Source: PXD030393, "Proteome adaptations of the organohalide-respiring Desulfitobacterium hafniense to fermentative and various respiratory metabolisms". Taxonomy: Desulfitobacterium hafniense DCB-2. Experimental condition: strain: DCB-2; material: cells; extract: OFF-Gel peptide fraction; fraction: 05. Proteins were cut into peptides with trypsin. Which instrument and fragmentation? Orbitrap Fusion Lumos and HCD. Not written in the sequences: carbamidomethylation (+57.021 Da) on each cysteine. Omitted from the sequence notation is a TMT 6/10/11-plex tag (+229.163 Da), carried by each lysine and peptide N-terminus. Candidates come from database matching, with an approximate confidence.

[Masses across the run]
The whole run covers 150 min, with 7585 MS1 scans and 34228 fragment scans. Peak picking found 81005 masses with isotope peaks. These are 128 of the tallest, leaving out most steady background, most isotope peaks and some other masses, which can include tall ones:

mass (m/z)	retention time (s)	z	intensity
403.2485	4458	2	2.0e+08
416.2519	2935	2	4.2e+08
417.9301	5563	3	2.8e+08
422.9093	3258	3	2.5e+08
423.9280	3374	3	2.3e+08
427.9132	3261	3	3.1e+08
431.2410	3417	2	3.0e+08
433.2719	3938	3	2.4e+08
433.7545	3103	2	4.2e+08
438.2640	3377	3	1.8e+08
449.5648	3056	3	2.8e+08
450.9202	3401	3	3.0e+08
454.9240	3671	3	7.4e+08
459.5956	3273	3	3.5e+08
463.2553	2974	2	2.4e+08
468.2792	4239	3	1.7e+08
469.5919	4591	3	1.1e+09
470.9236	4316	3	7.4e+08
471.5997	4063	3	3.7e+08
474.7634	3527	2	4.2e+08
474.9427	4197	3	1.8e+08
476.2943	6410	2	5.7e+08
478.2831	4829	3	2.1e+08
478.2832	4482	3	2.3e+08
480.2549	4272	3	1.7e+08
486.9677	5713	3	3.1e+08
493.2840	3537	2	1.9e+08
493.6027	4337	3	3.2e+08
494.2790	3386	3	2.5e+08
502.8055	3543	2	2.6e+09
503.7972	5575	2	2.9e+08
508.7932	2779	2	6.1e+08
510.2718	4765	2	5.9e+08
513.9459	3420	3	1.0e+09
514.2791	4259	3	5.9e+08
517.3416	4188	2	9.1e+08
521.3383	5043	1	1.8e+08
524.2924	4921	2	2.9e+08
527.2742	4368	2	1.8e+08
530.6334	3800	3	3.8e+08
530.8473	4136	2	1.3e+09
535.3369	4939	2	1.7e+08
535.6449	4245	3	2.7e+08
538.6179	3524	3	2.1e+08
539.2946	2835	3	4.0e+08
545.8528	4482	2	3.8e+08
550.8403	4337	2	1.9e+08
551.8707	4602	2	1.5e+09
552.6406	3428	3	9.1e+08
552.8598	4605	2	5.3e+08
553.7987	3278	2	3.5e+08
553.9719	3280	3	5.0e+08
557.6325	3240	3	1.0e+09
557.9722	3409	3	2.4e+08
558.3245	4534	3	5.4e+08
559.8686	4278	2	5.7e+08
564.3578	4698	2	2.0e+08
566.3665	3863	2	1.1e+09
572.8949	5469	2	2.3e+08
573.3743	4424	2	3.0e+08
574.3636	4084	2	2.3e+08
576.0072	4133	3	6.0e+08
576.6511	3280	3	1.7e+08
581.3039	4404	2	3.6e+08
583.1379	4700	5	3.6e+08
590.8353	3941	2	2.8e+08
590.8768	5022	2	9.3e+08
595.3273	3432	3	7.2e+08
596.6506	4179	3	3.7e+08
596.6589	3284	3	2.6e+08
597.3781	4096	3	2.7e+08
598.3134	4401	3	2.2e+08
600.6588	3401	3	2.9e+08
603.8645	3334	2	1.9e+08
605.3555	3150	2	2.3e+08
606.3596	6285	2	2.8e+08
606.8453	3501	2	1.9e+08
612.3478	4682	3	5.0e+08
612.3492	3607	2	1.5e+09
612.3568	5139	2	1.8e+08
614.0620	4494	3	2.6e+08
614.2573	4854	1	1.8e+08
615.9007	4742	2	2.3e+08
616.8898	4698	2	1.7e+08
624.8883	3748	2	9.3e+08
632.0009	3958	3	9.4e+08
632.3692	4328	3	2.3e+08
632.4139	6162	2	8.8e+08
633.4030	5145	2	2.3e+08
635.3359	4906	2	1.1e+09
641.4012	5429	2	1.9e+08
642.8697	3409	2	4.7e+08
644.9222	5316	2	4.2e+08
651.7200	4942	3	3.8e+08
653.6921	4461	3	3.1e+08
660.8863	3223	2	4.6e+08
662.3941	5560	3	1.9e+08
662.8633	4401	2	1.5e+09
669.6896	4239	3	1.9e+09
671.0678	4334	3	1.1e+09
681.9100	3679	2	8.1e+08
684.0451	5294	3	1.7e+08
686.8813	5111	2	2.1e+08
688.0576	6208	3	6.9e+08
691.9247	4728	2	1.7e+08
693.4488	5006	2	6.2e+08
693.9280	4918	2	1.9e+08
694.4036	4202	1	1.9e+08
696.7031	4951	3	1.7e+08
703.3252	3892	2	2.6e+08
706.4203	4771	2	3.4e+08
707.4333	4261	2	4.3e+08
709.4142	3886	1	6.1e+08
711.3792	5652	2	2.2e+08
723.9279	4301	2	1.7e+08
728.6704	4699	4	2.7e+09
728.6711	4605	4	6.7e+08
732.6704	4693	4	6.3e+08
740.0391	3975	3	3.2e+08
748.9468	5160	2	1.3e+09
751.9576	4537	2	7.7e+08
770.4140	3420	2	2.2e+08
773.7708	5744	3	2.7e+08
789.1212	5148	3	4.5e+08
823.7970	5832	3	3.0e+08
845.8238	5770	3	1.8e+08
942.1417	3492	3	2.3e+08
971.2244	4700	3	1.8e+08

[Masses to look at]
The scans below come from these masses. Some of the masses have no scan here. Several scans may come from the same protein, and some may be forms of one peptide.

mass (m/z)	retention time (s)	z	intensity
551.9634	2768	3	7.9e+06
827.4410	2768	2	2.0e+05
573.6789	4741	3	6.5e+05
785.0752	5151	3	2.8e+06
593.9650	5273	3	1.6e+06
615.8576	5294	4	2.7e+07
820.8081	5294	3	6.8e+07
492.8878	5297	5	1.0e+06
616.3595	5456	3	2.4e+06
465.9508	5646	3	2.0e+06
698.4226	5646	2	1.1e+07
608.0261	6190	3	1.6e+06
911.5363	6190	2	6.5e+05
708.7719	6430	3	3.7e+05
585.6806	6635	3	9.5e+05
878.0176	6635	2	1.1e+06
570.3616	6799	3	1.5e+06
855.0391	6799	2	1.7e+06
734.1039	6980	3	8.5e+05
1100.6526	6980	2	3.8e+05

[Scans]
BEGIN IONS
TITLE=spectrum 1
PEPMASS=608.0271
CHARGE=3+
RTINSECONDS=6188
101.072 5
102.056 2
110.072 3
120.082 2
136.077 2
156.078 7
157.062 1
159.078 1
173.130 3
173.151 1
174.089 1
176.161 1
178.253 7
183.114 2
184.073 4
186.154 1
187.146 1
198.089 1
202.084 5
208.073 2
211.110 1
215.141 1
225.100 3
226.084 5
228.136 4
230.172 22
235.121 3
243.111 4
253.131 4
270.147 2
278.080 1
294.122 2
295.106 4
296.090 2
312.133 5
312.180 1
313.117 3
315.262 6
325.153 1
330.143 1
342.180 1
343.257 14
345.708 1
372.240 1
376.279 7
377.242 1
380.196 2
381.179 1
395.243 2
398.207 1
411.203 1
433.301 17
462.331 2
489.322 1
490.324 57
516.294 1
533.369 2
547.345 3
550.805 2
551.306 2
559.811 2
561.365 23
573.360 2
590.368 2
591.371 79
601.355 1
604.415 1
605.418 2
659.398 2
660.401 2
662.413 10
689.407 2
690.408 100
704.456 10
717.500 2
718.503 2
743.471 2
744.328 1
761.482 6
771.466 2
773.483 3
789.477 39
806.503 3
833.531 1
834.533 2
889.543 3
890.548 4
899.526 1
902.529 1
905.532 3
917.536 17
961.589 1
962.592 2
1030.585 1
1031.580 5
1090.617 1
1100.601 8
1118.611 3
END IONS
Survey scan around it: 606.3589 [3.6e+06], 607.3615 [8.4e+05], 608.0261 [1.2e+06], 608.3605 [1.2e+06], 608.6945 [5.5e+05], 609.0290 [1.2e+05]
Interpretation: IFAEVQNSITGGK
Conf.: 0.99
Other possibilities: n/a
Source protein: Formiminotransferase-cyclodeaminase (Dhaf_0556, B8FUX7)
Assigned peaks: 690.408 = b4; 591.371 = y4; 490.324 = b2; 789.477 = b5; 561.365 = b3; 230.172 = whole tag; 433.301 = y2; 917.536 = b6; 343.257 = b1; 662.413 = a4; 704.456 = y5; 1100.601 = b8-H2O; 376.279 = y1; 761.482 = a5; 315.262 = a1; 1031.580 = b7; 101.072 = imm Q; 312.133 = internal QNS-H2O; 202.084 = internal NS; 243.111 = internal QN; 228.136 = internal VQ; 184.073 = internal NS-H2O; 905.532 = y7; 1118.611 = b8; 889.543 = a6; 773.483 = y6-H2O; 533.369 = a3; 771.466 = b5-H2O; 102.056 = imm E; 573.360 = y4-H2O; 462.331 = a2; 120.082 = imm F; 1090.617 = a8; 215.141 = internal IT; 187.146 = internal IT-CO; 330.143 = internal QNS; 342.180 = internal VQN; 899.526 = b6-H2O; 159.078 = internal TG; 174.089 = internal NS-CO

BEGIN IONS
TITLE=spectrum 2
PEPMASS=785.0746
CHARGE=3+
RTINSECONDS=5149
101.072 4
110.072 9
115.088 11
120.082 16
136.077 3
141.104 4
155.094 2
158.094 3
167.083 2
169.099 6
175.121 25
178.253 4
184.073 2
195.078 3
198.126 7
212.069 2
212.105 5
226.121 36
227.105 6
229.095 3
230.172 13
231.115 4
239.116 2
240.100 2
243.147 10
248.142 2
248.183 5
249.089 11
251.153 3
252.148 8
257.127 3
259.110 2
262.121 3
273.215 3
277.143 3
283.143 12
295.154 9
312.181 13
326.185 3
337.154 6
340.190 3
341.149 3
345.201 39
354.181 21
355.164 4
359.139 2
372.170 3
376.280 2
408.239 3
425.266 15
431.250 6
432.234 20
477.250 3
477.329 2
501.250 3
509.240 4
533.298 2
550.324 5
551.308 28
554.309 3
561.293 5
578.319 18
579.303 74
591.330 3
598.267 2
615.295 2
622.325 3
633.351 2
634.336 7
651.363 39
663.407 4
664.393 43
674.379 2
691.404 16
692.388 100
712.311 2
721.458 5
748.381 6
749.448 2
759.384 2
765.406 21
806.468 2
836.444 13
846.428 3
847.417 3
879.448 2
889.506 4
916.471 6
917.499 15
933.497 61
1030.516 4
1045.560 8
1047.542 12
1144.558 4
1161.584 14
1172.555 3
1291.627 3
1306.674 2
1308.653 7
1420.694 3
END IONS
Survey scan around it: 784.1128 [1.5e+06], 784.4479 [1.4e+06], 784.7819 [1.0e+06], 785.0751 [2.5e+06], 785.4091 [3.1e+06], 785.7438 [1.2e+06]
Interpretation: N[Deamidated]SFIPQQFNNPANPEIHR
Conf.: 0.99
Other possibilities: n/a
Source protein: cysteine synthase (Dhaf_1149, B8G0Z3)
Assigned peaks: 692.388 = b4; 579.303 = b3; 933.497 = y8; 664.393 = a4; 345.201 = b1; 651.363 = y5; 226.121 = internal PQ; 551.308 = a3; 175.121 = y1; 354.181 = internal PQQ; 765.406 = y6; 432.234 = b2; 120.082 = imm F; 917.499 = b6; 425.266 = y3; 1161.584 = y10; 312.181 = y2; 836.444 = y7; 230.172 = whole tag; 1047.542 = y9; 283.143 = internal NPA; 110.072 = imm H; 295.154 = y2-NH3; 1045.560 = b7; 1308.653 = y11; 634.336 = y5-NH3; 198.126 = internal PQ-CO; 169.099 = internal PA; 748.381 = y6-NH3; 916.471 = y8-NH3; 227.105 = internal PE; 561.293 = b3-H2O; 212.105 = internal NP; 509.240 = internal PANPE; 1030.516 = y9-NH3; 101.072 = imm Q; 141.104 = internal PA-CO; 1144.558 = y10-NH3; 889.506 = a6; 257.127 = internal QQ; 408.239 = y3-NH3; 477.250 = internal PEIH; 326.185 = y5++; 158.094 = y1-NH3; 340.190 = internal PEI; 341.149 = internal NPE; 262.121 = internal FN; 251.153 = internal IH; 501.250 = internal PQQF; 554.309 = y4; 622.325 = internal PANPEI; 229.095 = internal NN; 1291.627 = y11-NH3; 674.379 = b4-H2O; 879.448 = y15-NH3++; 615.295 = internal PQQFN; 633.351 = y5-H2O; 1306.674 = b9

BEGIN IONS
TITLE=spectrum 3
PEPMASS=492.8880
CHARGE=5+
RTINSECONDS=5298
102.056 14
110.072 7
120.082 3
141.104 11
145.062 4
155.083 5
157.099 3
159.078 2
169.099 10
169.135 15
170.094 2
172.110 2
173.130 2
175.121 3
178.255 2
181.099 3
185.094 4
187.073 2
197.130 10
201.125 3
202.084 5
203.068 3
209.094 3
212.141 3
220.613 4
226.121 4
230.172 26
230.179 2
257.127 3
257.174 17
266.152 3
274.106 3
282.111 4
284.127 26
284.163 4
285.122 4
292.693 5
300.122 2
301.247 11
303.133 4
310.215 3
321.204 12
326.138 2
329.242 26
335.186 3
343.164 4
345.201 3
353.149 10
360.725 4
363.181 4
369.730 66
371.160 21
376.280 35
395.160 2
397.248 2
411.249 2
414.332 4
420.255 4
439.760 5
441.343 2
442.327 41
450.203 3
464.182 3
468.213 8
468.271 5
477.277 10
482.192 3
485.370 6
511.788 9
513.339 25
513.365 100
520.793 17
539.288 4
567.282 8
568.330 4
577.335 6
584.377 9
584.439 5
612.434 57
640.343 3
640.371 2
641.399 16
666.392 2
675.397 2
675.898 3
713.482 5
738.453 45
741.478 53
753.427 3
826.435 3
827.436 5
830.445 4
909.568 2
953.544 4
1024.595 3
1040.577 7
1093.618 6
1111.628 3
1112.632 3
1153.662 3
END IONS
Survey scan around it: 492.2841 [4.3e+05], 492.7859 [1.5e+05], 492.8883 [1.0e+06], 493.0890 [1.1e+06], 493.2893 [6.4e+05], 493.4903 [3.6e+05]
Interpretation: VIAVEPADSPVLSGGTPGAHK
Conf.: 0.99
Other possibilities: n/a
Source protein: cysteine synthase (Dhaf_1149, B8G0Z3)
Assigned peaks: 513.365 = b3; 369.730 = y5++; 612.434 = b4; 741.478 = b5; 738.453 = y5; 442.327 = b2; 376.280 = y1; 284.127 = internal PAD; 230.172 = whole tag; 329.242 = b1; 513.339 = y2; 371.160 = internal PADS; 520.793 = y9++; 257.174 = y2++; 641.399 = y4; 169.135 = internal PV-CO; 102.056 = imm E; 321.204 = y4++; 141.104 = internal PA-CO; 301.247 = a1; 477.277 = y8++; 169.099 = internal PA; 197.130 = internal PV; 511.788 = y9-H2O++; 584.377 = y3; 468.213 = internal PADSP; 567.282 = internal PADSPV; 1040.577 = y9; 110.072 = imm H; 485.370 = a3; 1093.618 = b9-H2O; 577.335 = y10++; 584.439 = a4; 155.083 = internal PG; 202.084 = internal SGG; 439.760 = y7-H2O++; 292.693 = y3++; 468.271 = y8-H2O++; 713.482 = a5; 420.255 = y6++; 568.330 = y10-H2O++; 953.544 = y8; 226.121 = internal PGA; 303.133 = internal SGGT; 145.062 = internal SG; 414.332 = a2; 185.094 = internal SP; 284.163 = internal SPV; 282.111 = internal DSP-H2O; 363.181 = internal PGAH; 1024.595 = b8; 1112.632 = b9 isotope; 203.068 = internal DS; 274.106 = internal ADS; 1111.628 = b9; 1153.662 = y10; 201.125 = internal LS; 675.898 = y12++ isotope; 157.099 = internal SP-CO; 310.215 = internal PVL; 266.152 = internal SPV-H2O; 666.392 = y12-H2O++; 159.078 = internal GT; 397.248 = internal SPVL; 173.130 = internal LS-CO; 909.568 = b7; 411.249 = y6-H2O++; 300.122 = internal DSP; 187.073 = internal AD; 675.397 = y12++

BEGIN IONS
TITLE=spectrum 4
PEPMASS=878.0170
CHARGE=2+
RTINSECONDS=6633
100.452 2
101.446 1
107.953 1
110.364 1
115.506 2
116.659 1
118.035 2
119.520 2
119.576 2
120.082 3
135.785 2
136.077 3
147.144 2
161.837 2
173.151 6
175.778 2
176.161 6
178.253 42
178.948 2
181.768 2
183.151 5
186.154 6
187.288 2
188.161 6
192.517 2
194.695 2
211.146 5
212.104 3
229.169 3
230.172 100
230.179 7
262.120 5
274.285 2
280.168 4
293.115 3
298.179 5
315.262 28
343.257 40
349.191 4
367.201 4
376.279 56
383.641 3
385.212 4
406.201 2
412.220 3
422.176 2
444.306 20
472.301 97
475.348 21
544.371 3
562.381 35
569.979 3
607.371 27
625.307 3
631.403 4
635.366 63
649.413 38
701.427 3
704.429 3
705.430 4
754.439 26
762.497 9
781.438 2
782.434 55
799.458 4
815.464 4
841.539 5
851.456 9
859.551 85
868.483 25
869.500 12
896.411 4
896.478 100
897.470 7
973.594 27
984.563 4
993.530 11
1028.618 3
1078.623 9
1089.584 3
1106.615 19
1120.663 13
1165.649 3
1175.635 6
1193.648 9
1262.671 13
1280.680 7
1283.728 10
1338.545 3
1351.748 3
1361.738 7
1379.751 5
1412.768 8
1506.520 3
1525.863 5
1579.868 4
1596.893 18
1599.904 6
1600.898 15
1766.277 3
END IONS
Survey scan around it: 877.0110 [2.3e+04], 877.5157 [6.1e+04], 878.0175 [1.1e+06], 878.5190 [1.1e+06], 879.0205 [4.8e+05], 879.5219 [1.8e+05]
Interpretation: LEYFNPLSSVK
Conf.: 0.99
Other possibilities: n/a
Source protein: cysteine synthase (Dhaf_1149, B8G0Z3)
Assigned peaks: 230.172 = whole tag; 896.478 = b5; 472.301 = b2; 859.551 = y6; 635.366 = b3; 376.279 = y1; 782.434 = b4; 343.257 = b1; 649.413 = y4; 562.381 = y3; 315.262 = a1; 607.371 = a3; 973.594 = y7; 754.439 = a4; 868.483 = a5; 475.348 = y2; 444.306 = a2; 1106.615 = b7; 1120.663 = y8; 1262.671 = b9-H2O; 869.500 = parent-NH3++; 993.530 = b6; 1283.728 = y9; 762.497 = y5; 1078.623 = a7; 1193.648 = b8; 1412.768 = y10; 1280.680 = b9; 1361.738 = b10-H2O; 1175.635 = b8-H2O; 841.539 = y6-H2O; 262.120 = internal FN; 183.151 = internal PL-CO; 1379.751 = b10; 211.146 = internal PL; 298.179 = internal PLS; 631.403 = y4-H2O; 280.168 = internal PLS-H2O; 385.212 = internal PLSS; 1351.748 = a10; 1089.584 = b7-NH3; 544.371 = y3-H2O; 212.104 = internal NP; 120.082 = imm F; 1165.649 = a8; 412.220 = internal NPLS; 136.077 = imm Y; 293.115 = internal EY

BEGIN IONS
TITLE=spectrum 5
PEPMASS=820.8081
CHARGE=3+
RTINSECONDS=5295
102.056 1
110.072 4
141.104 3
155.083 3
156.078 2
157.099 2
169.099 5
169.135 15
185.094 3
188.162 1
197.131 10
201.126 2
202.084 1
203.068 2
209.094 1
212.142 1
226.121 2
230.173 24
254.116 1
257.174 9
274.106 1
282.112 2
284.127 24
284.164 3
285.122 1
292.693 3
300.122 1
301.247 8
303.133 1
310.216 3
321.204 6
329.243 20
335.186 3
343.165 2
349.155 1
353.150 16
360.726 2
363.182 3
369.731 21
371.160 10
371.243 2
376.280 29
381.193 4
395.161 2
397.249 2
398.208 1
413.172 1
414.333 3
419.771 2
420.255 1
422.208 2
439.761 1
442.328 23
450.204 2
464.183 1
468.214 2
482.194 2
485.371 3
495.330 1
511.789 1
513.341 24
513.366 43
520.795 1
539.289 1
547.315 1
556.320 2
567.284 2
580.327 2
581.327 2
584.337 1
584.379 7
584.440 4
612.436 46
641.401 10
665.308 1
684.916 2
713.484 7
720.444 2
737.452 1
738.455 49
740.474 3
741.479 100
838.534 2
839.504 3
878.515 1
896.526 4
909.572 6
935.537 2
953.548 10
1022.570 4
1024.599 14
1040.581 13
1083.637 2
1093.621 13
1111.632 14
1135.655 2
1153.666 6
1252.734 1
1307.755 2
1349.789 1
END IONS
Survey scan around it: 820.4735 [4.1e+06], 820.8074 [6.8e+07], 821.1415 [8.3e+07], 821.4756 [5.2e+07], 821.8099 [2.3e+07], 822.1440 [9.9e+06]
Same neutral mass as scan 3, in a different charge state and at about the same time. The peaks in common include scan 3's y4++, y5, y5++, y6++, y8, y9, y9++ and y10.
Interpretation: VIAVEPADSPVLSGGTPGAHK
Conf.: 0.99
Other possibilities: n/a
Source protein: cysteine synthase (Dhaf_1149, B8G0Z3)
Assigned peaks: 741.479 = b5; 738.455 = y5; 612.436 = b4; 513.366 = b3; 376.280 = y1; 513.341 = y2; 230.173 = whole tag; 284.127 = internal PAD; 442.328 = b2; 369.731 = y5++; 329.243 = b1; 169.135 = internal PV-CO; 1024.599 = b8; 1111.632 = b9; 1040.581 = y9; 1093.621 = b9-H2O; 197.131 = internal PV; 641.401 = y4; 371.160 = internal PADS; 953.548 = y8; 257.174 = y2++; 301.247 = a1; 713.484 = a5; 584.379 = y3; 321.204 = y4++; 909.572 = b7; 1153.666 = y10; 169.099 = internal PA; 584.440 = a4; 110.072 = imm H; 1022.570 = y9-H2O; 896.526 = y7; 284.164 = internal SPV; 141.104 = internal PA-CO; 363.182 = internal PGAH; 155.083 = internal PG; 414.333 = a2; 485.371 = a3; 839.504 = y6; 310.216 = internal PVL; 185.094 = internal SP; 292.693 = y3++; 226.121 = internal PGA; 838.534 = b6; 203.068 = internal DS; 468.214 = internal PADSP; 935.537 = y8-H2O; 397.249 = internal SPVL; 282.112 = internal DSP-H2O; 1307.755 = b11; 567.284 = internal PADSPV; 157.099 = internal SP-CO; 201.126 = internal LS; 1135.655 = y10-H2O; 1083.637 = a9; 511.789 = y9-H2O++; 102.056 = imm E; 1349.789 = y12; 420.255 = y6++; 303.133 = internal SGGT; 274.106 = internal ADS; 1252.734 = y11; 520.795 = y9++; 878.515 = y7-H2O; 439.761 = y7-H2O++; 300.122 = internal DSP; 495.330 = y2-H2O; 202.084 = internal SGG; 413.172 = internal EPAD

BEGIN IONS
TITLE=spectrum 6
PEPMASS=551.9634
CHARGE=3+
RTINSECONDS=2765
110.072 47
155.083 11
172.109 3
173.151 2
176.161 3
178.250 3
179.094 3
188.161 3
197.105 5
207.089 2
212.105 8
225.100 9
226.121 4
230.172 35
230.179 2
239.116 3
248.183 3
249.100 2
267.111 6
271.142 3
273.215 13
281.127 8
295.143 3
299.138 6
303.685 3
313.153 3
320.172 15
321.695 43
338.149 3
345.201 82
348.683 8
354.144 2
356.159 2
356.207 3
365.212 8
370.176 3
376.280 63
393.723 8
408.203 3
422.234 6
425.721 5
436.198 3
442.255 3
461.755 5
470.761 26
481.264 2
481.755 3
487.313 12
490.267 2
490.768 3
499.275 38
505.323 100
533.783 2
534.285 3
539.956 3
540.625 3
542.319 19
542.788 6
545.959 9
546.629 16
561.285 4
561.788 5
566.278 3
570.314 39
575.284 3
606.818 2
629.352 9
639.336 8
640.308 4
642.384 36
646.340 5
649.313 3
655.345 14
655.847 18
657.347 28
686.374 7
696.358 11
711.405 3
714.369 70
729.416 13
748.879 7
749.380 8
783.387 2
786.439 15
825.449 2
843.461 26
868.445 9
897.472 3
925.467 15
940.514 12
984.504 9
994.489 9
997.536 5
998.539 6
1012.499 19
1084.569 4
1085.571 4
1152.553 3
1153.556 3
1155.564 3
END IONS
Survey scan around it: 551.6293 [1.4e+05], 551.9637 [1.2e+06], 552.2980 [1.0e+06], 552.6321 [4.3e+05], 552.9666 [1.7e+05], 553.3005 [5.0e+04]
Interpretation: DPGASGPGGSHEK
Conf.: 0.99
Other possibilities: n/a
Source protein: N-acetylmuramoyl-L-alanine amidase (Dhaf_4484, B8FWI7)
Assigned peaks: 505.323 = y2; 345.201 = b1; 714.369 = b6; 376.280 = y1; 110.072 = imm H; 321.695 = y3++; 570.314 = b4; 499.275 = b3; 642.384 = y3; 230.172 = whole tag; 657.347 = b5; 470.761 = y7++; 843.461 = y6; 542.319 = a4; 1012.499 = b10; 655.847 = y12++ isotope; 786.439 = y5; 925.467 = b9; 655.345 = y12++; 729.416 = y4; 940.514 = y7; 487.313 = y2-H2O; 155.083 = internal PG; 696.358 = b6-H2O; 984.504 = a10; 225.100 = internal SH; 994.489 = b10-H2O; 629.352 = a5; 868.445 = b8; 545.959 = parent-H2O+++; 639.336 = b5-H2O; 365.212 = y4++; 212.105 = internal GPG; 393.723 = y5++; 686.374 = a6; 998.539 = y8 isotope; 267.111 = internal HE; 299.138 = internal SGPG; 422.234 = y6++; 542.788 = y9++; 646.340 = y12-H2O++; 997.536 = y8; 197.105 = internal SH-CO; 461.755 = y7-H2O++; 226.121 = internal PGA; 1085.571 = y9 isotope; 1084.569 = y9; 575.284 = b11++; 442.255 = b2; 356.207 = y4-H2O++; 566.278 = b11-H2O++; 313.153 = internal PGAS; 711.405 = y4-H2O; 239.116 = internal HE-CO; 534.285 = y9-H2O++ isotope; 490.768 = y8-H2O++ isotope; 897.472 = a9; 436.198 = internal PGGSH; 370.176 = internal PGASG; 354.144 = internal SHE; 533.783 = y9-H2O++; 490.267 = y8-H2O++; 207.089 = internal SH-H2O; 481.264 = b3-H2O; 606.818 = y11++; 825.449 = y6-H2O; 249.100 = internal HE-H2O

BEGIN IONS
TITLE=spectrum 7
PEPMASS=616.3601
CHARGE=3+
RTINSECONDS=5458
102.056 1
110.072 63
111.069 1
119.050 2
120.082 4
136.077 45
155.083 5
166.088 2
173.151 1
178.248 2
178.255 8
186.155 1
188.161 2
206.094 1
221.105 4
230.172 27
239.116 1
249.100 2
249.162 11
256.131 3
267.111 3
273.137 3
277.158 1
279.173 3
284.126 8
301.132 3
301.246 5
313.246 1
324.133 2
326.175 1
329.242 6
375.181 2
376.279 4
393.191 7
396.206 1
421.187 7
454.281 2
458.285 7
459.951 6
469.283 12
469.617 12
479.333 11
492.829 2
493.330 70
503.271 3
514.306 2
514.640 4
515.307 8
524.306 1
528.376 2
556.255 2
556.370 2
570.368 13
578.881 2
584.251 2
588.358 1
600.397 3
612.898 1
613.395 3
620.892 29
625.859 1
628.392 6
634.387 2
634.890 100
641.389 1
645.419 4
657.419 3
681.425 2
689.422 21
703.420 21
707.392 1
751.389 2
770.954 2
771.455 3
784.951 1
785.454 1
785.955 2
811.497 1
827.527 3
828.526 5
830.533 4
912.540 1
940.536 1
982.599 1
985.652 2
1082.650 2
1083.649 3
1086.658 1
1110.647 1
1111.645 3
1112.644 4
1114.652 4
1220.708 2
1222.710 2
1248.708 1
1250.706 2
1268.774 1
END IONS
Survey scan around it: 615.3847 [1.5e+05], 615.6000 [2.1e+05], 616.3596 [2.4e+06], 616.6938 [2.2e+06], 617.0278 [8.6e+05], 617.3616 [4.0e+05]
Interpretation: VEGLKPGEHYIF
Conf.: 0.99
Other possibilities: n/a
Source protein: Efflux transporter, RND family, MFP subunit (Dhaf_3233, B8G1J9)
Assigned peaks: 634.890 = b8++; 493.330 = b5++; 110.072 = imm H; 136.077 = imm Y; 230.172 = whole tag; 703.420 = b9++; 570.368 = b7++; 249.162 = internal YI-CO; 515.307 = b3; 284.126 = internal PGE; 421.187 = internal PGEH; 458.285 = b2; 329.242 = b1; 628.392 = b4; 301.246 = a1; 155.083 = internal PG; 120.082 = imm F; 600.397 = a4; 273.137 = internal HY-CO; 301.132 = internal HY; 657.419 = internal EGLK; 267.111 = internal EH; 279.173 = y2; 985.652 = b5; 166.088 = y1; 785.955 = b10++ 2nd isotope; 528.376 = internal GLK; 249.100 = internal EH-H2O; 584.251 = internal PGEHY; 324.133 = internal GEH; 641.389 = internal KPGE; 102.056 = imm E; 1268.774 = b8; 785.454 = b10++ isotope; 277.158 = internal YI; 239.116 = internal EH-CO; 784.951 = b10++

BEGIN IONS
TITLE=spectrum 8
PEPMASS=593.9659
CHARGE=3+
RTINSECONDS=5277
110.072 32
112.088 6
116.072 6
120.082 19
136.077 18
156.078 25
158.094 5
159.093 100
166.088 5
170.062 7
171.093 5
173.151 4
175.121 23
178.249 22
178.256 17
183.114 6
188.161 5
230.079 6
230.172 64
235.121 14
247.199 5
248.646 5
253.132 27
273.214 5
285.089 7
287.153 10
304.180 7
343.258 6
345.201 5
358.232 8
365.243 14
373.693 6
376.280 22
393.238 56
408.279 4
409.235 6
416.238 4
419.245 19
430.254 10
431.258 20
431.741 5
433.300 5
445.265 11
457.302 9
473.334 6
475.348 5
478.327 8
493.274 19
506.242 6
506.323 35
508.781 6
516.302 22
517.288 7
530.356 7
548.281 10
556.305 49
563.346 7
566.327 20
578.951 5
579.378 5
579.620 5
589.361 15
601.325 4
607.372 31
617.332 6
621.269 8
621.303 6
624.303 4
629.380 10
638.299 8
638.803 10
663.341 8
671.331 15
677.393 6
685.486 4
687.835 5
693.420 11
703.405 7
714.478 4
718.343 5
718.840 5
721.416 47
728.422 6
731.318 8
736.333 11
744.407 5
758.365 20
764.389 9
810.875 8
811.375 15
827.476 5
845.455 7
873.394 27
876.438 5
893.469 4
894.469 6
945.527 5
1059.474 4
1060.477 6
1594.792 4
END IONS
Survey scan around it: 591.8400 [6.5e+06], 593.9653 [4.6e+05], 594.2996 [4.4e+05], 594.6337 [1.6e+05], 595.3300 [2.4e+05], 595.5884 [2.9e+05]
Interpretation: YITNWDSDFRPH
Conf.: 0.99
Other possibilities: n/a
Source protein: Peptidoglycan glycosyltransferase (Dhaf_2771, B8FX76)
Assigned peaks: 159.093 = imm W; 230.172 = whole tag; 393.238 = b1; 556.305 = y4; 721.416 = b4; 506.323 = b2; 110.072 = imm H; 607.372 = b3; 873.394 = y7; 253.132 = y2; 156.078 = y1; 758.365 = y6; 120.082 = imm F; 136.077 = imm Y; 671.331 = y5; 589.361 = b3-H2O; 235.121 = y2-H2O; 365.243 = a1; 693.420 = a4; 764.389 = b10++; 478.327 = a2; 304.180 = internal FR; 703.405 = b4-H2O; 506.242 = internal SDFR; 112.088 = imm R-NH3; 409.235 = y3; 579.378 = a3; 1059.474 = y8

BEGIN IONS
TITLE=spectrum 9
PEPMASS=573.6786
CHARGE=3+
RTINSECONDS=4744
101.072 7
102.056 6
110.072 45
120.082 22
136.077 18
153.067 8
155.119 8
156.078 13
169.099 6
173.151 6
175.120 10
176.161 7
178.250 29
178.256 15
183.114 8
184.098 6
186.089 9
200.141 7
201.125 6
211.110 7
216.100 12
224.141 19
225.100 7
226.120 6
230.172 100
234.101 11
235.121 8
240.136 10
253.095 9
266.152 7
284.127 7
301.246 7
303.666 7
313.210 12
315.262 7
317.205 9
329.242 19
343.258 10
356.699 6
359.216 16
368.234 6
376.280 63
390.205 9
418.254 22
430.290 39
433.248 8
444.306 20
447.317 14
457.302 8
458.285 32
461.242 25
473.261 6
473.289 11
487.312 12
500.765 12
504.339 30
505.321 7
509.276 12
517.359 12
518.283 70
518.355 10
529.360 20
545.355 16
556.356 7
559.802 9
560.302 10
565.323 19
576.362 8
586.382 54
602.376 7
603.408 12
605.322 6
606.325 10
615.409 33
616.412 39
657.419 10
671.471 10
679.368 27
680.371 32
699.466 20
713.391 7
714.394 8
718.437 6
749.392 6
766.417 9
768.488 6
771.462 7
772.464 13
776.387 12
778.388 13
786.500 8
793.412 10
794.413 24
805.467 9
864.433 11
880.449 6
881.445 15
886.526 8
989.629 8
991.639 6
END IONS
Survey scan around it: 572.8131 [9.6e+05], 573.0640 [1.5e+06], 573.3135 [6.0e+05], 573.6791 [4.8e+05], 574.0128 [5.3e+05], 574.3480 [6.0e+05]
Interpretation: VTVGLSQSDVQK
Conf.: 0.99
Other possibilities: n/a
Source protein: Efflux transporter, RND family, MFP subunit (Dhaf_3233, B8G1J9)
Assigned peaks: 230.172 = whole tag; 376.280 = y1; 586.382 = b4; 430.290 = b2; 504.339 = y2; 529.360 = b3; 699.466 = b5; 329.242 = b1; 487.312 = y2-NH3; 603.408 = y3; 671.471 = a5; 805.467 = y5; 786.500 = b6; 301.246 = a1; 101.072 = imm Q; 718.437 = y4; 768.488 = b6-H2O
Likely interfering peptide: EVM[Oxidation]GNLAANLYDHPAAK (4+), giving 447.317 = y2; 458.285 = b2; 518.355 = y3; 605.322 = b3; 615.409 = y4; 776.387 = b5

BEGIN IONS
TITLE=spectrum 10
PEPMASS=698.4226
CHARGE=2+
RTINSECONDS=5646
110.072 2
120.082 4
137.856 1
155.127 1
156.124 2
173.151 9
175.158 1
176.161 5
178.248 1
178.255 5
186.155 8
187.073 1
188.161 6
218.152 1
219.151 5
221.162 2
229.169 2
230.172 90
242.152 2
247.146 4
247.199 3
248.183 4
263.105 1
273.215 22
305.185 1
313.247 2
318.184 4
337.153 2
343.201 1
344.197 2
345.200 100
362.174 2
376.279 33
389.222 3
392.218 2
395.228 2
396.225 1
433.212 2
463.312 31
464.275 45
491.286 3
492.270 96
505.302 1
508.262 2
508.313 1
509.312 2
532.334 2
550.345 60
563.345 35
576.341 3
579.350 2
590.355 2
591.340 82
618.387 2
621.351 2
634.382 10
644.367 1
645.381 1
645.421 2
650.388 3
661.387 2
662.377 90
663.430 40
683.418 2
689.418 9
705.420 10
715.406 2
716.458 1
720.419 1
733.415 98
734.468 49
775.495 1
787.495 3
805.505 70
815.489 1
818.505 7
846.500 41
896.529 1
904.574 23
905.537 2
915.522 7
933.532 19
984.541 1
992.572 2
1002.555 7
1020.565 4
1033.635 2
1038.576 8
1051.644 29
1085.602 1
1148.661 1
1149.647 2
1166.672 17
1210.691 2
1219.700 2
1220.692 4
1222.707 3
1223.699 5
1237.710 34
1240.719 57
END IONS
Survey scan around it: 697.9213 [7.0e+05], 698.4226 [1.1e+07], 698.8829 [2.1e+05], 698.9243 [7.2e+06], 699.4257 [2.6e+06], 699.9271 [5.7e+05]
Interpretation: DFVAALSSK
Conf.: 0.99
Other possibilities: n/a
Source protein: Formiminotransferase-cyclodeaminase (Dhaf_0556, B8FUX7)
Assigned peaks: 345.200 = b1; 733.415 = b5; 492.270 = b2; 662.377 = b4; 230.172 = whole tag; 591.340 = b3; 805.505 = y6; 550.345 = y3; 734.468 = y5; 464.275 = a2; 846.500 = b6; 663.430 = y4; 563.345 = a3; 376.279 = y1; 463.312 = y2; 1051.644 = y8; 904.574 = y7; 933.532 = b7; 705.420 = a5; 634.382 = a4; 689.418 = parent-H2O++; 818.505 = a6; 915.522 = b7-H2O; 1002.555 = b8-H2O; 219.151 = internal FV-CO; 120.082 = imm F; 318.184 = internal FVA; 1020.565 = b8; 247.146 = internal FV; 787.495 = y6-H2O; 389.222 = internal FVAA; 532.334 = y3-H2O; 905.537 = a7; 242.152 = internal VAA; 645.421 = y4-H2O; 992.572 = a8; 1033.635 = y8-H2O; 715.406 = b5-H2O; 716.458 = y5-H2O; 644.367 = b4-H2O; 343.201 = internal AALS

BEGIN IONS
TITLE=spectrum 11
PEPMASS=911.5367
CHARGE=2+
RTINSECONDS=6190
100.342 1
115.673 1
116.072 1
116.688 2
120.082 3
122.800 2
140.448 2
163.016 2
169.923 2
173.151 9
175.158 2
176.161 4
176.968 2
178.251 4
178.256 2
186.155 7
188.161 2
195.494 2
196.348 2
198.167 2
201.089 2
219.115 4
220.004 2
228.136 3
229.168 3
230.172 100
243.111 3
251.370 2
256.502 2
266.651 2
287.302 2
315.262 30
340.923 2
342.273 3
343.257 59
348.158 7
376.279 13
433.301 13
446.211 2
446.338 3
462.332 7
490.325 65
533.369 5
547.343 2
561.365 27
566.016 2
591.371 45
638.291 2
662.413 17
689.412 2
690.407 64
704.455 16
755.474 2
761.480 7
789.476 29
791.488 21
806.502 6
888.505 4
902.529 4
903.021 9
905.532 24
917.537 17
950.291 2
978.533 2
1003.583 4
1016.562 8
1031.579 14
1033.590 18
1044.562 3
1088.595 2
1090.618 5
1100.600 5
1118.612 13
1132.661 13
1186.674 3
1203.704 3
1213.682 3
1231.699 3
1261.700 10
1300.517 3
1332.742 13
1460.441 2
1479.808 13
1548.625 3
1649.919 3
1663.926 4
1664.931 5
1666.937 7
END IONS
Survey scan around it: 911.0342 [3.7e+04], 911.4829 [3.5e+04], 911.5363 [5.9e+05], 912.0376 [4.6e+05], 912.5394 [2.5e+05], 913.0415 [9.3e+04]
Same neutral mass as scan 1, at another charge and at about the same time. Recurring here: scan 1's b6, b7, b8, y1, y2, y4, y5 and y7.
Interpretation: IFAEVQNSITGGK
Conf.: 0.99
Other possibilities: n/a
Source protein: Formiminotransferase-cyclodeaminase (Dhaf_0556, B8FUX7)
Assigned peaks: 230.172 = whole tag; 490.325 = b2; 690.407 = b4; 343.257 = b1; 591.371 = y4; 315.262 = a1; 789.476 = b5; 561.365 = b3; 905.532 = y7; 791.488 = y6; 1033.590 = y8; 917.537 = b6; 662.413 = a4; 704.455 = y5; 1031.579 = b7; 1132.661 = y9; 1479.808 = y12; 433.301 = y2; 1332.742 = b10; 376.279 = y1; 1118.612 = b8; 1261.700 = y10; 903.021 = parent-NH3++; 1016.562 = y8-NH3; 761.480 = a5; 462.332 = a2; 348.158 = internal FAE; 1100.600 = b8-H2O; 533.369 = a3; 1090.618 = a8; 888.505 = y7-NH3; 1003.583 = a7; 902.529 = parent-H2O++; 219.115 = internal FA; 1231.699 = b9; 1203.704 = a9; 243.111 = internal QN; 1213.682 = b9-H2O; 228.136 = internal VQ; 120.082 = imm F; 201.089 = internal AE

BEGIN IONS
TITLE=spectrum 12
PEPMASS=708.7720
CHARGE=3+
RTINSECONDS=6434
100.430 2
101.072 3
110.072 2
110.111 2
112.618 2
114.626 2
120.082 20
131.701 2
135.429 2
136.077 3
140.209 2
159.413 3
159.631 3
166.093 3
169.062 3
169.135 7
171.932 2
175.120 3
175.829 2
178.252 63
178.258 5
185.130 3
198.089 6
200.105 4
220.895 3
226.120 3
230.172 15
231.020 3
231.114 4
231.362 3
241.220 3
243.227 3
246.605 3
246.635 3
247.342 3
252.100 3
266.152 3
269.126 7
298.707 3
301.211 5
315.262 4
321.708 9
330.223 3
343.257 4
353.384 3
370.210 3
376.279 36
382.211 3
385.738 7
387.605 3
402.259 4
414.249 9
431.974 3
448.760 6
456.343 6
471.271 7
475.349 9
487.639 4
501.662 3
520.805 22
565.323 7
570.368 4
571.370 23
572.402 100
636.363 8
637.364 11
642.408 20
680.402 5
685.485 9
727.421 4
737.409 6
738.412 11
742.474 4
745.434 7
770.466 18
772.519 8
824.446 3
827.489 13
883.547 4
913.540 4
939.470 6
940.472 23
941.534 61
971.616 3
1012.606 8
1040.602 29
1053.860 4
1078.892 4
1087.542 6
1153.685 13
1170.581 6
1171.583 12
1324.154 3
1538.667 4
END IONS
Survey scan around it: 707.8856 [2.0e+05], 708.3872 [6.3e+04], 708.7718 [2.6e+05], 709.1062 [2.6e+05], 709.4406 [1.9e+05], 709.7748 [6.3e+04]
Interpretation: ILDAQGNVLAQSIPVK
Conf.: 0.99
Other possibilities: n/a
Source protein: Peptidoglycan glycosyltransferase (Dhaf_2771, B8FX76)
Assigned peaks: 572.402 = y3; 941.534 = b7; 376.279 = y1; 1040.602 = b8; 571.370 = b3; 642.408 = b4; 770.466 = b5; 230.172 = whole tag; 1153.685 = b9; 827.489 = b6; 685.485 = y4; 475.349 = y2; 772.519 = y5; 1012.606 = a8; 456.343 = b2; 742.474 = a5; 913.540 = a7; 883.547 = y6-NH3; 343.257 = b1; 200.105 = internal AQ; 315.262 = a1; 971.616 = y7; 101.072 = imm Q; 185.130 = internal LA

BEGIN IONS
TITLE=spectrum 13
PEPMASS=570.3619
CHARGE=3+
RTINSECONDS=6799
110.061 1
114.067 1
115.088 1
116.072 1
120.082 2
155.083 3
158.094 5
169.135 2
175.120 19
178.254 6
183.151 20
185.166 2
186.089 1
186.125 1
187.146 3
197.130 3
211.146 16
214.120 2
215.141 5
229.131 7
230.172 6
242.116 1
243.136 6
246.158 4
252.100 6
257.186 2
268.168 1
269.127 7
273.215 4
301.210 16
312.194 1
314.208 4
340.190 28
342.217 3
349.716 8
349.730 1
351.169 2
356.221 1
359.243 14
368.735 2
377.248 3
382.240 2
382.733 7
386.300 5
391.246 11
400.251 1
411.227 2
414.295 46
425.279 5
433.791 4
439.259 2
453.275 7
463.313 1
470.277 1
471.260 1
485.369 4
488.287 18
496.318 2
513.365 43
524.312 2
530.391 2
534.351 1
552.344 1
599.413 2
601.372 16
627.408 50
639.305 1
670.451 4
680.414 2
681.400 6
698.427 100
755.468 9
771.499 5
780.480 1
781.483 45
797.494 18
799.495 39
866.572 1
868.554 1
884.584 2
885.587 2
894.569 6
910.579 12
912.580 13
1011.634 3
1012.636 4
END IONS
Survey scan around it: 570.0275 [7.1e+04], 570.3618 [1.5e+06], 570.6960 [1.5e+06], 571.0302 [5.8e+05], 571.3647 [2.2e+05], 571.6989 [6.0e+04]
Interpretation: ALVNATLVPLEIAR
Conf.: 0.99
Other possibilities: n/a
Source protein: Formiminotransferase-cyclodeaminase (Dhaf_0556, B8FUX7)
Assigned peaks: 698.427 = y6; 627.408 = b4; 414.295 = b2; 781.483 = b6-H2O; 513.365 = b3; 799.495 = b6; 340.190 = internal PLE; 183.151 = internal PL-CO; 175.120 = y1; 797.494 = y7; 488.287 = y4; 601.372 = y5; 211.146 = internal PL; 301.210 = b1; 359.243 = y3; 912.580 = b7; 910.579 = y8; 349.716 = y6++; 229.131 = y2-NH3; 453.275 = internal PLEI; 681.400 = y6-NH3; 230.172 = whole tag; 894.569 = b7-H2O; 243.136 = internal LE; 771.499 = a6; 215.141 = internal TL; 386.300 = a2; 158.094 = y1-NH3; 314.208 = internal TLV; 273.215 = a1; 246.158 = y2; 485.369 = a3; 187.146 = internal TL-CO; 342.217 = y3-NH3; 197.130 = internal VP; 599.413 = a4; 524.312 = internal PLEIA; 680.414 = y6-H2O; 169.135 = internal VP-CO; 885.587 = a7 isotope; 884.584 = a7; 214.120 = internal VN; 439.259 = internal VPLE; 186.089 = internal NA; 356.221 = internal LEI; 186.125 = internal VN-CO; 470.277 = y4-H2O; 471.260 = y4-NH3

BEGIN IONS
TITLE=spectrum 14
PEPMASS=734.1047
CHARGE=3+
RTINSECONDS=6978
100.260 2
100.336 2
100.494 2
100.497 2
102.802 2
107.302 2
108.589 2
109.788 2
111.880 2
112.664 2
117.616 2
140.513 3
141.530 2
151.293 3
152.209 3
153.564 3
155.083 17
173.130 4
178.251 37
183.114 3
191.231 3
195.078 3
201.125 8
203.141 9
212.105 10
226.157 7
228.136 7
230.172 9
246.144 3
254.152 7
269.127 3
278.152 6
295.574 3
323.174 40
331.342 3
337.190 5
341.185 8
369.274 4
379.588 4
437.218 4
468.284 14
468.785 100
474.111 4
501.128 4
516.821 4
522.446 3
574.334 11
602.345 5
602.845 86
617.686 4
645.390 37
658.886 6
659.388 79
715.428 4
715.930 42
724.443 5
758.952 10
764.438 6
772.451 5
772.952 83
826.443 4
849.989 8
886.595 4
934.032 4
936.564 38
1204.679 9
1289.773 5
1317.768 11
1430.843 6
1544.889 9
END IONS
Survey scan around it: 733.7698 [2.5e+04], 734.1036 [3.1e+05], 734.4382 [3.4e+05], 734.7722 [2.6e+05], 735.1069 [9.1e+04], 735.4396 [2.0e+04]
Interpretation: SKFDPNGILNPGVSLLA
Conf.: 0.99
Other possibilities: n/a
Source protein: FAD linked oxidase domain protein (Dhaf_4383, B8FVI6)
Assigned peaks: 468.785 = b4++; 602.845 = b7++; 772.952 = b10++; 659.388 = b8++; 715.930 = b9++; 936.564 = b4; 155.083 = internal PG; 574.334 = b6++; 1317.768 = b8; 212.105 = internal PN; 1544.889 = b10; 1204.679 = b7; 203.141 = y2; 230.172 = whole tag; 849.989 = b12++; 341.185 = internal PGVS; 201.125 = internal SL; 254.152 = internal PGV; 228.136 = internal LN; 1430.843 = b9; 764.438 = b10-NH3++; 1289.773 = a8; 934.032 = b14-H2O++; 173.130 = internal SL-CO; 183.114 = internal SL-H2O; 269.127 = internal PNG

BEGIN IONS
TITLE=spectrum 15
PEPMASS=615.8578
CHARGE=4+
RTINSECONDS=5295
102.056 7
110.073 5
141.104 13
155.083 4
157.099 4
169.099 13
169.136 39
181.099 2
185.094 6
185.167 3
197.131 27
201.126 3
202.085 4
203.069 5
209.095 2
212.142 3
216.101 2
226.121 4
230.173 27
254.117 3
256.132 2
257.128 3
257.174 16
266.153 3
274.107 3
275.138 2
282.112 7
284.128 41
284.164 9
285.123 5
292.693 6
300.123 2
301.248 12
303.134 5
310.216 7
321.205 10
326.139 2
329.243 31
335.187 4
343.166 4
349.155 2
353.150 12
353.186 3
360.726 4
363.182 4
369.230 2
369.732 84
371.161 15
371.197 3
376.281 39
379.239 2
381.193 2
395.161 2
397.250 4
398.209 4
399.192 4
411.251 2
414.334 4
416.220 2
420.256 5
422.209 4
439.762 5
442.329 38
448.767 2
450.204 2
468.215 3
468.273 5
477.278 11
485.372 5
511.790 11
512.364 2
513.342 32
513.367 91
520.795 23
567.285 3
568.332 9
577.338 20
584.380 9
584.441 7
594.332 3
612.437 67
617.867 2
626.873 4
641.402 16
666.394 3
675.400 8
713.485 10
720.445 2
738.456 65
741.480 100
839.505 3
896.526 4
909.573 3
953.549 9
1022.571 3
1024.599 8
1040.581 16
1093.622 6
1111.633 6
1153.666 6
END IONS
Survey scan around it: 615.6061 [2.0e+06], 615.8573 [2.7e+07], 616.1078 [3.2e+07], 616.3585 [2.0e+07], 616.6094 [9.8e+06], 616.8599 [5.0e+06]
The same neutral mass as scan 5, in a different charge state and at about the same time. Recurring here: that scan's y5++, y6, y6++, y7, y8, y9, y9++ and y10.
Interpretation: VIAVEPADSPVLSGGTPGAHK
Conf.: 0.99
Other possibilities: n/a
Source protein: cysteine synthase (Dhaf_1149, B8G0Z3)
Assigned peaks: 741.480 = b5; 513.367 = b3; 369.732 = y5++; 612.437 = b4; 738.456 = y5; 284.128 = internal PAD; 169.136 = internal PV-CO; 376.281 = y1; 442.329 = b2; 513.342 = y2; 329.243 = b1; 230.173 = whole tag; 197.131 = internal PV; 520.795 = y9++; 577.338 = y10++; 257.174 = y2++; 641.402 = y4; 1040.581 = y9; 371.161 = internal PADS; 141.104 = internal PA-CO; 169.099 = internal PA; 301.248 = a1; 511.790 = y9-H2O++; 477.278 = y8++; 713.485 = a5; 321.205 = y4++; 953.549 = y8; 584.380 = y3; 568.332 = y10-H2O++; 284.164 = internal SPV; 675.400 = y12++; 1024.599 = b8; 102.056 = imm E; 584.441 = a4; 310.216 = internal PVL; 282.112 = internal DSP-H2O; 1153.666 = y10; 292.693 = y3++; 1093.622 = b9-H2O; 185.094 = internal SP; 1111.633 = b9; 303.134 = internal SGGT; 420.256 = y6++; 485.372 = a3; 468.273 = y8-H2O++; 203.069 = internal DS; 110.073 = imm H; 439.762 = y7-H2O++; 414.334 = a2; 397.250 = internal SPVL; 226.121 = internal PGA; 157.099 = internal SP-CO; 202.085 = internal SGG; 155.083 = internal PG; 626.873 = y11++; 896.526 = y7; 399.192 = internal DSPV; 363.182 = internal PGAH; 266.153 = internal SPV-H2O; 201.126 = internal LS; 909.573 = b7; 1022.571 = y9-H2O; 666.394 = y12-H2O++; 468.215 = internal PADSP; 274.107 = internal ADS; 839.505 = y6; 567.285 = internal PADSPV; 300.123 = internal DSP; 411.251 = y6-H2O++; 216.101 = internal GGT; 448.767 = y7++; 617.867 = y11-H2O++; 256.132 = internal GTP

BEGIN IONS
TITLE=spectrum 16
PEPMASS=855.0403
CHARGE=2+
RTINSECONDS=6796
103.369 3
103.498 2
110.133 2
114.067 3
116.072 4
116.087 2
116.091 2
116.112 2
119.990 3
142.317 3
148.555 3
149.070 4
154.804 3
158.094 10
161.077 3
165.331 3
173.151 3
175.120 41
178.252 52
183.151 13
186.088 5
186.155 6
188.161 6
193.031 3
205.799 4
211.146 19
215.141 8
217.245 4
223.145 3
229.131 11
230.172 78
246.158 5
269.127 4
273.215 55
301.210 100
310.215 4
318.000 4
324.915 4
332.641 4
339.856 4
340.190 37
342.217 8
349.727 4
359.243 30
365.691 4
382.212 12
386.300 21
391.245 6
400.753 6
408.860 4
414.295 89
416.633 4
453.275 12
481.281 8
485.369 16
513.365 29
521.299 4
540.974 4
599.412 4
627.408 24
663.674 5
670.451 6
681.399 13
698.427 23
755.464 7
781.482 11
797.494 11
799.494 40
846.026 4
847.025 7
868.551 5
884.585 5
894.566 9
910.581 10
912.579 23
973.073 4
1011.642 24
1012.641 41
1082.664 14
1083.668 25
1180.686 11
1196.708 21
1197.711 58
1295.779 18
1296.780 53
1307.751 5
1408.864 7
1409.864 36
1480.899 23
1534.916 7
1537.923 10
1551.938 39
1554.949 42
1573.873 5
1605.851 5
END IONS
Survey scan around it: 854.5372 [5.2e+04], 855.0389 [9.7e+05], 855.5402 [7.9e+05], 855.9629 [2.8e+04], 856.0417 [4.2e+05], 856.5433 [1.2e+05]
The same neutral mass as scan 13, in a different charge state and at about the same time. The peaks in common include scan 13's b6, b7, y1, y2, y3, y6, y7 and y8.
Interpretation: ALVNATLVPLEIAR
Conf.: 0.99
Other possibilities: n/a
Source protein: Formiminotransferase-cyclodeaminase (Dhaf_0556, B8FUX7)
Assigned peaks: 301.210 = b1; 414.295 = b2; 230.172 = whole tag; 273.215 = a1; 175.120 = y1; 799.494 = b6; 340.190 = internal PLE; 359.243 = y3; 513.365 = b3; 627.408 = b4; 1011.642 = b8; 698.427 = y6; 912.579 = b7; 1196.708 = y11; 386.300 = a2; 211.146 = internal PL; 1295.779 = y12; 485.369 = a3; 1082.664 = y10; 681.399 = y6-NH3; 183.151 = internal PL-CO; 453.275 = internal PLEI; 797.494 = y7; 781.482 = b6-H2O; 229.131 = y2-NH3; 910.581 = y8; 158.094 = y1-NH3; 894.566 = b7-H2O; 342.217 = y3-NH3; 215.141 = internal TL; 1408.864 = y13; 186.088 = internal NA; 884.585 = a7; 246.158 = y2; 599.412 = a4; 846.026 = parent-H2O++; 310.215 = internal LVP

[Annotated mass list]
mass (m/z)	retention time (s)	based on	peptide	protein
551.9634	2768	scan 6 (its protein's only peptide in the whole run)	DPGASGPGGSHEK	N-acetylmuramoyl-L-alanine amidase (B8FWI7) (rests on one peptide)
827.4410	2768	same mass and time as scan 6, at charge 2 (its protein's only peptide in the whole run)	DPGASGPGGSHEK	N-acetylmuramoyl-L-alanine amidase (B8FWI7) (rests on one peptide)
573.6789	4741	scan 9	VTVGLSQSDVQK	Efflux transporter, RND family, MFP subunit (B8G1J9)
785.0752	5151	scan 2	N[Deamidated]SFIPQQFNNPANPEIHR	cysteine synthase (B8G0Z3)
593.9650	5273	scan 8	YITNWDSDFRPH	Peptidoglycan glycosyltransferase (B8FX76)
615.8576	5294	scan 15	VIAVEPADSPVLSGGTPGAHK	cysteine synthase (B8G0Z3)
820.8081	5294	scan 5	VIAVEPADSPVLSGGTPGAHK	cysteine synthase (B8G0Z3)
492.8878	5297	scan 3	VIAVEPADSPVLSGGTPGAHK	cysteine synthase (B8G0Z3)
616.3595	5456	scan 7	VEGLKPGEHYIF	Efflux transporter, RND family, MFP subunit (B8G1J9)
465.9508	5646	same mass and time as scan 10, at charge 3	DFVAALSSK	Formiminotransferase-cyclodeaminase (B8FUX7)
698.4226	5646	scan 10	DFVAALSSK	Formiminotransferase-cyclodeaminase (B8FUX7)
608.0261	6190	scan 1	IFAEVQNSITGGK	Formiminotransferase-cyclodeaminase (B8FUX7)
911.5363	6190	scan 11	IFAEVQNSITGGK	Formiminotransferase-cyclodeaminase (B8FUX7)
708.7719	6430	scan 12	ILDAQGNVLAQSIPVK	Peptidoglycan glycosyltransferase (B8FX76)
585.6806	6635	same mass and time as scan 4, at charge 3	LEYFNPLSSVK	cysteine synthase (B8G0Z3)
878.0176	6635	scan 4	LEYFNPLSSVK	cysteine synthase (B8G0Z3)
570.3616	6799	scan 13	ALVNATLVPLEIAR	Formiminotransferase-cyclodeaminase (B8FUX7)
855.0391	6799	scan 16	ALVNATLVPLEIAR	Formiminotransferase-cyclodeaminase (B8FUX7)
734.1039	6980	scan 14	SKFDPNGILNPGVSLLA	FAD linked oxidase domain protein (B8FVI6)
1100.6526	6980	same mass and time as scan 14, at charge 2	SKFDPNGILNPGVSLLA	FAD linked oxidase domain protein (B8FVI6)

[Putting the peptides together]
- Scans 1, 10, 11, 13 and 16: 3 peptides of Formiminotransferase-cyclodeaminase (Dhaf_0556, B8FUX7). These scans cover residues 8-16, 109-122 and 198-210 of its 212 residues.
- Scans 2, 3, 4, 5 and 15: 3 peptides of cysteine synthase (Dhaf_1149, B8G0Z3). These scans cover residues 37-47, 141-158 and 202-222 of its 311 residues.
- Scans 7 and 9: 2 peptides of Efflux transporter, RND family, MFP subunit (Dhaf_3233, B8G1J9). These scans cover residues 209-220 and 327-338 of its 361 residues.
- Scans 8 and 12: 2 peptides of Peptidoglycan glycosyltransferase (Dhaf_2771, B8FX76). These scans cover residues 59-74 and 325-336 of its 672 residues.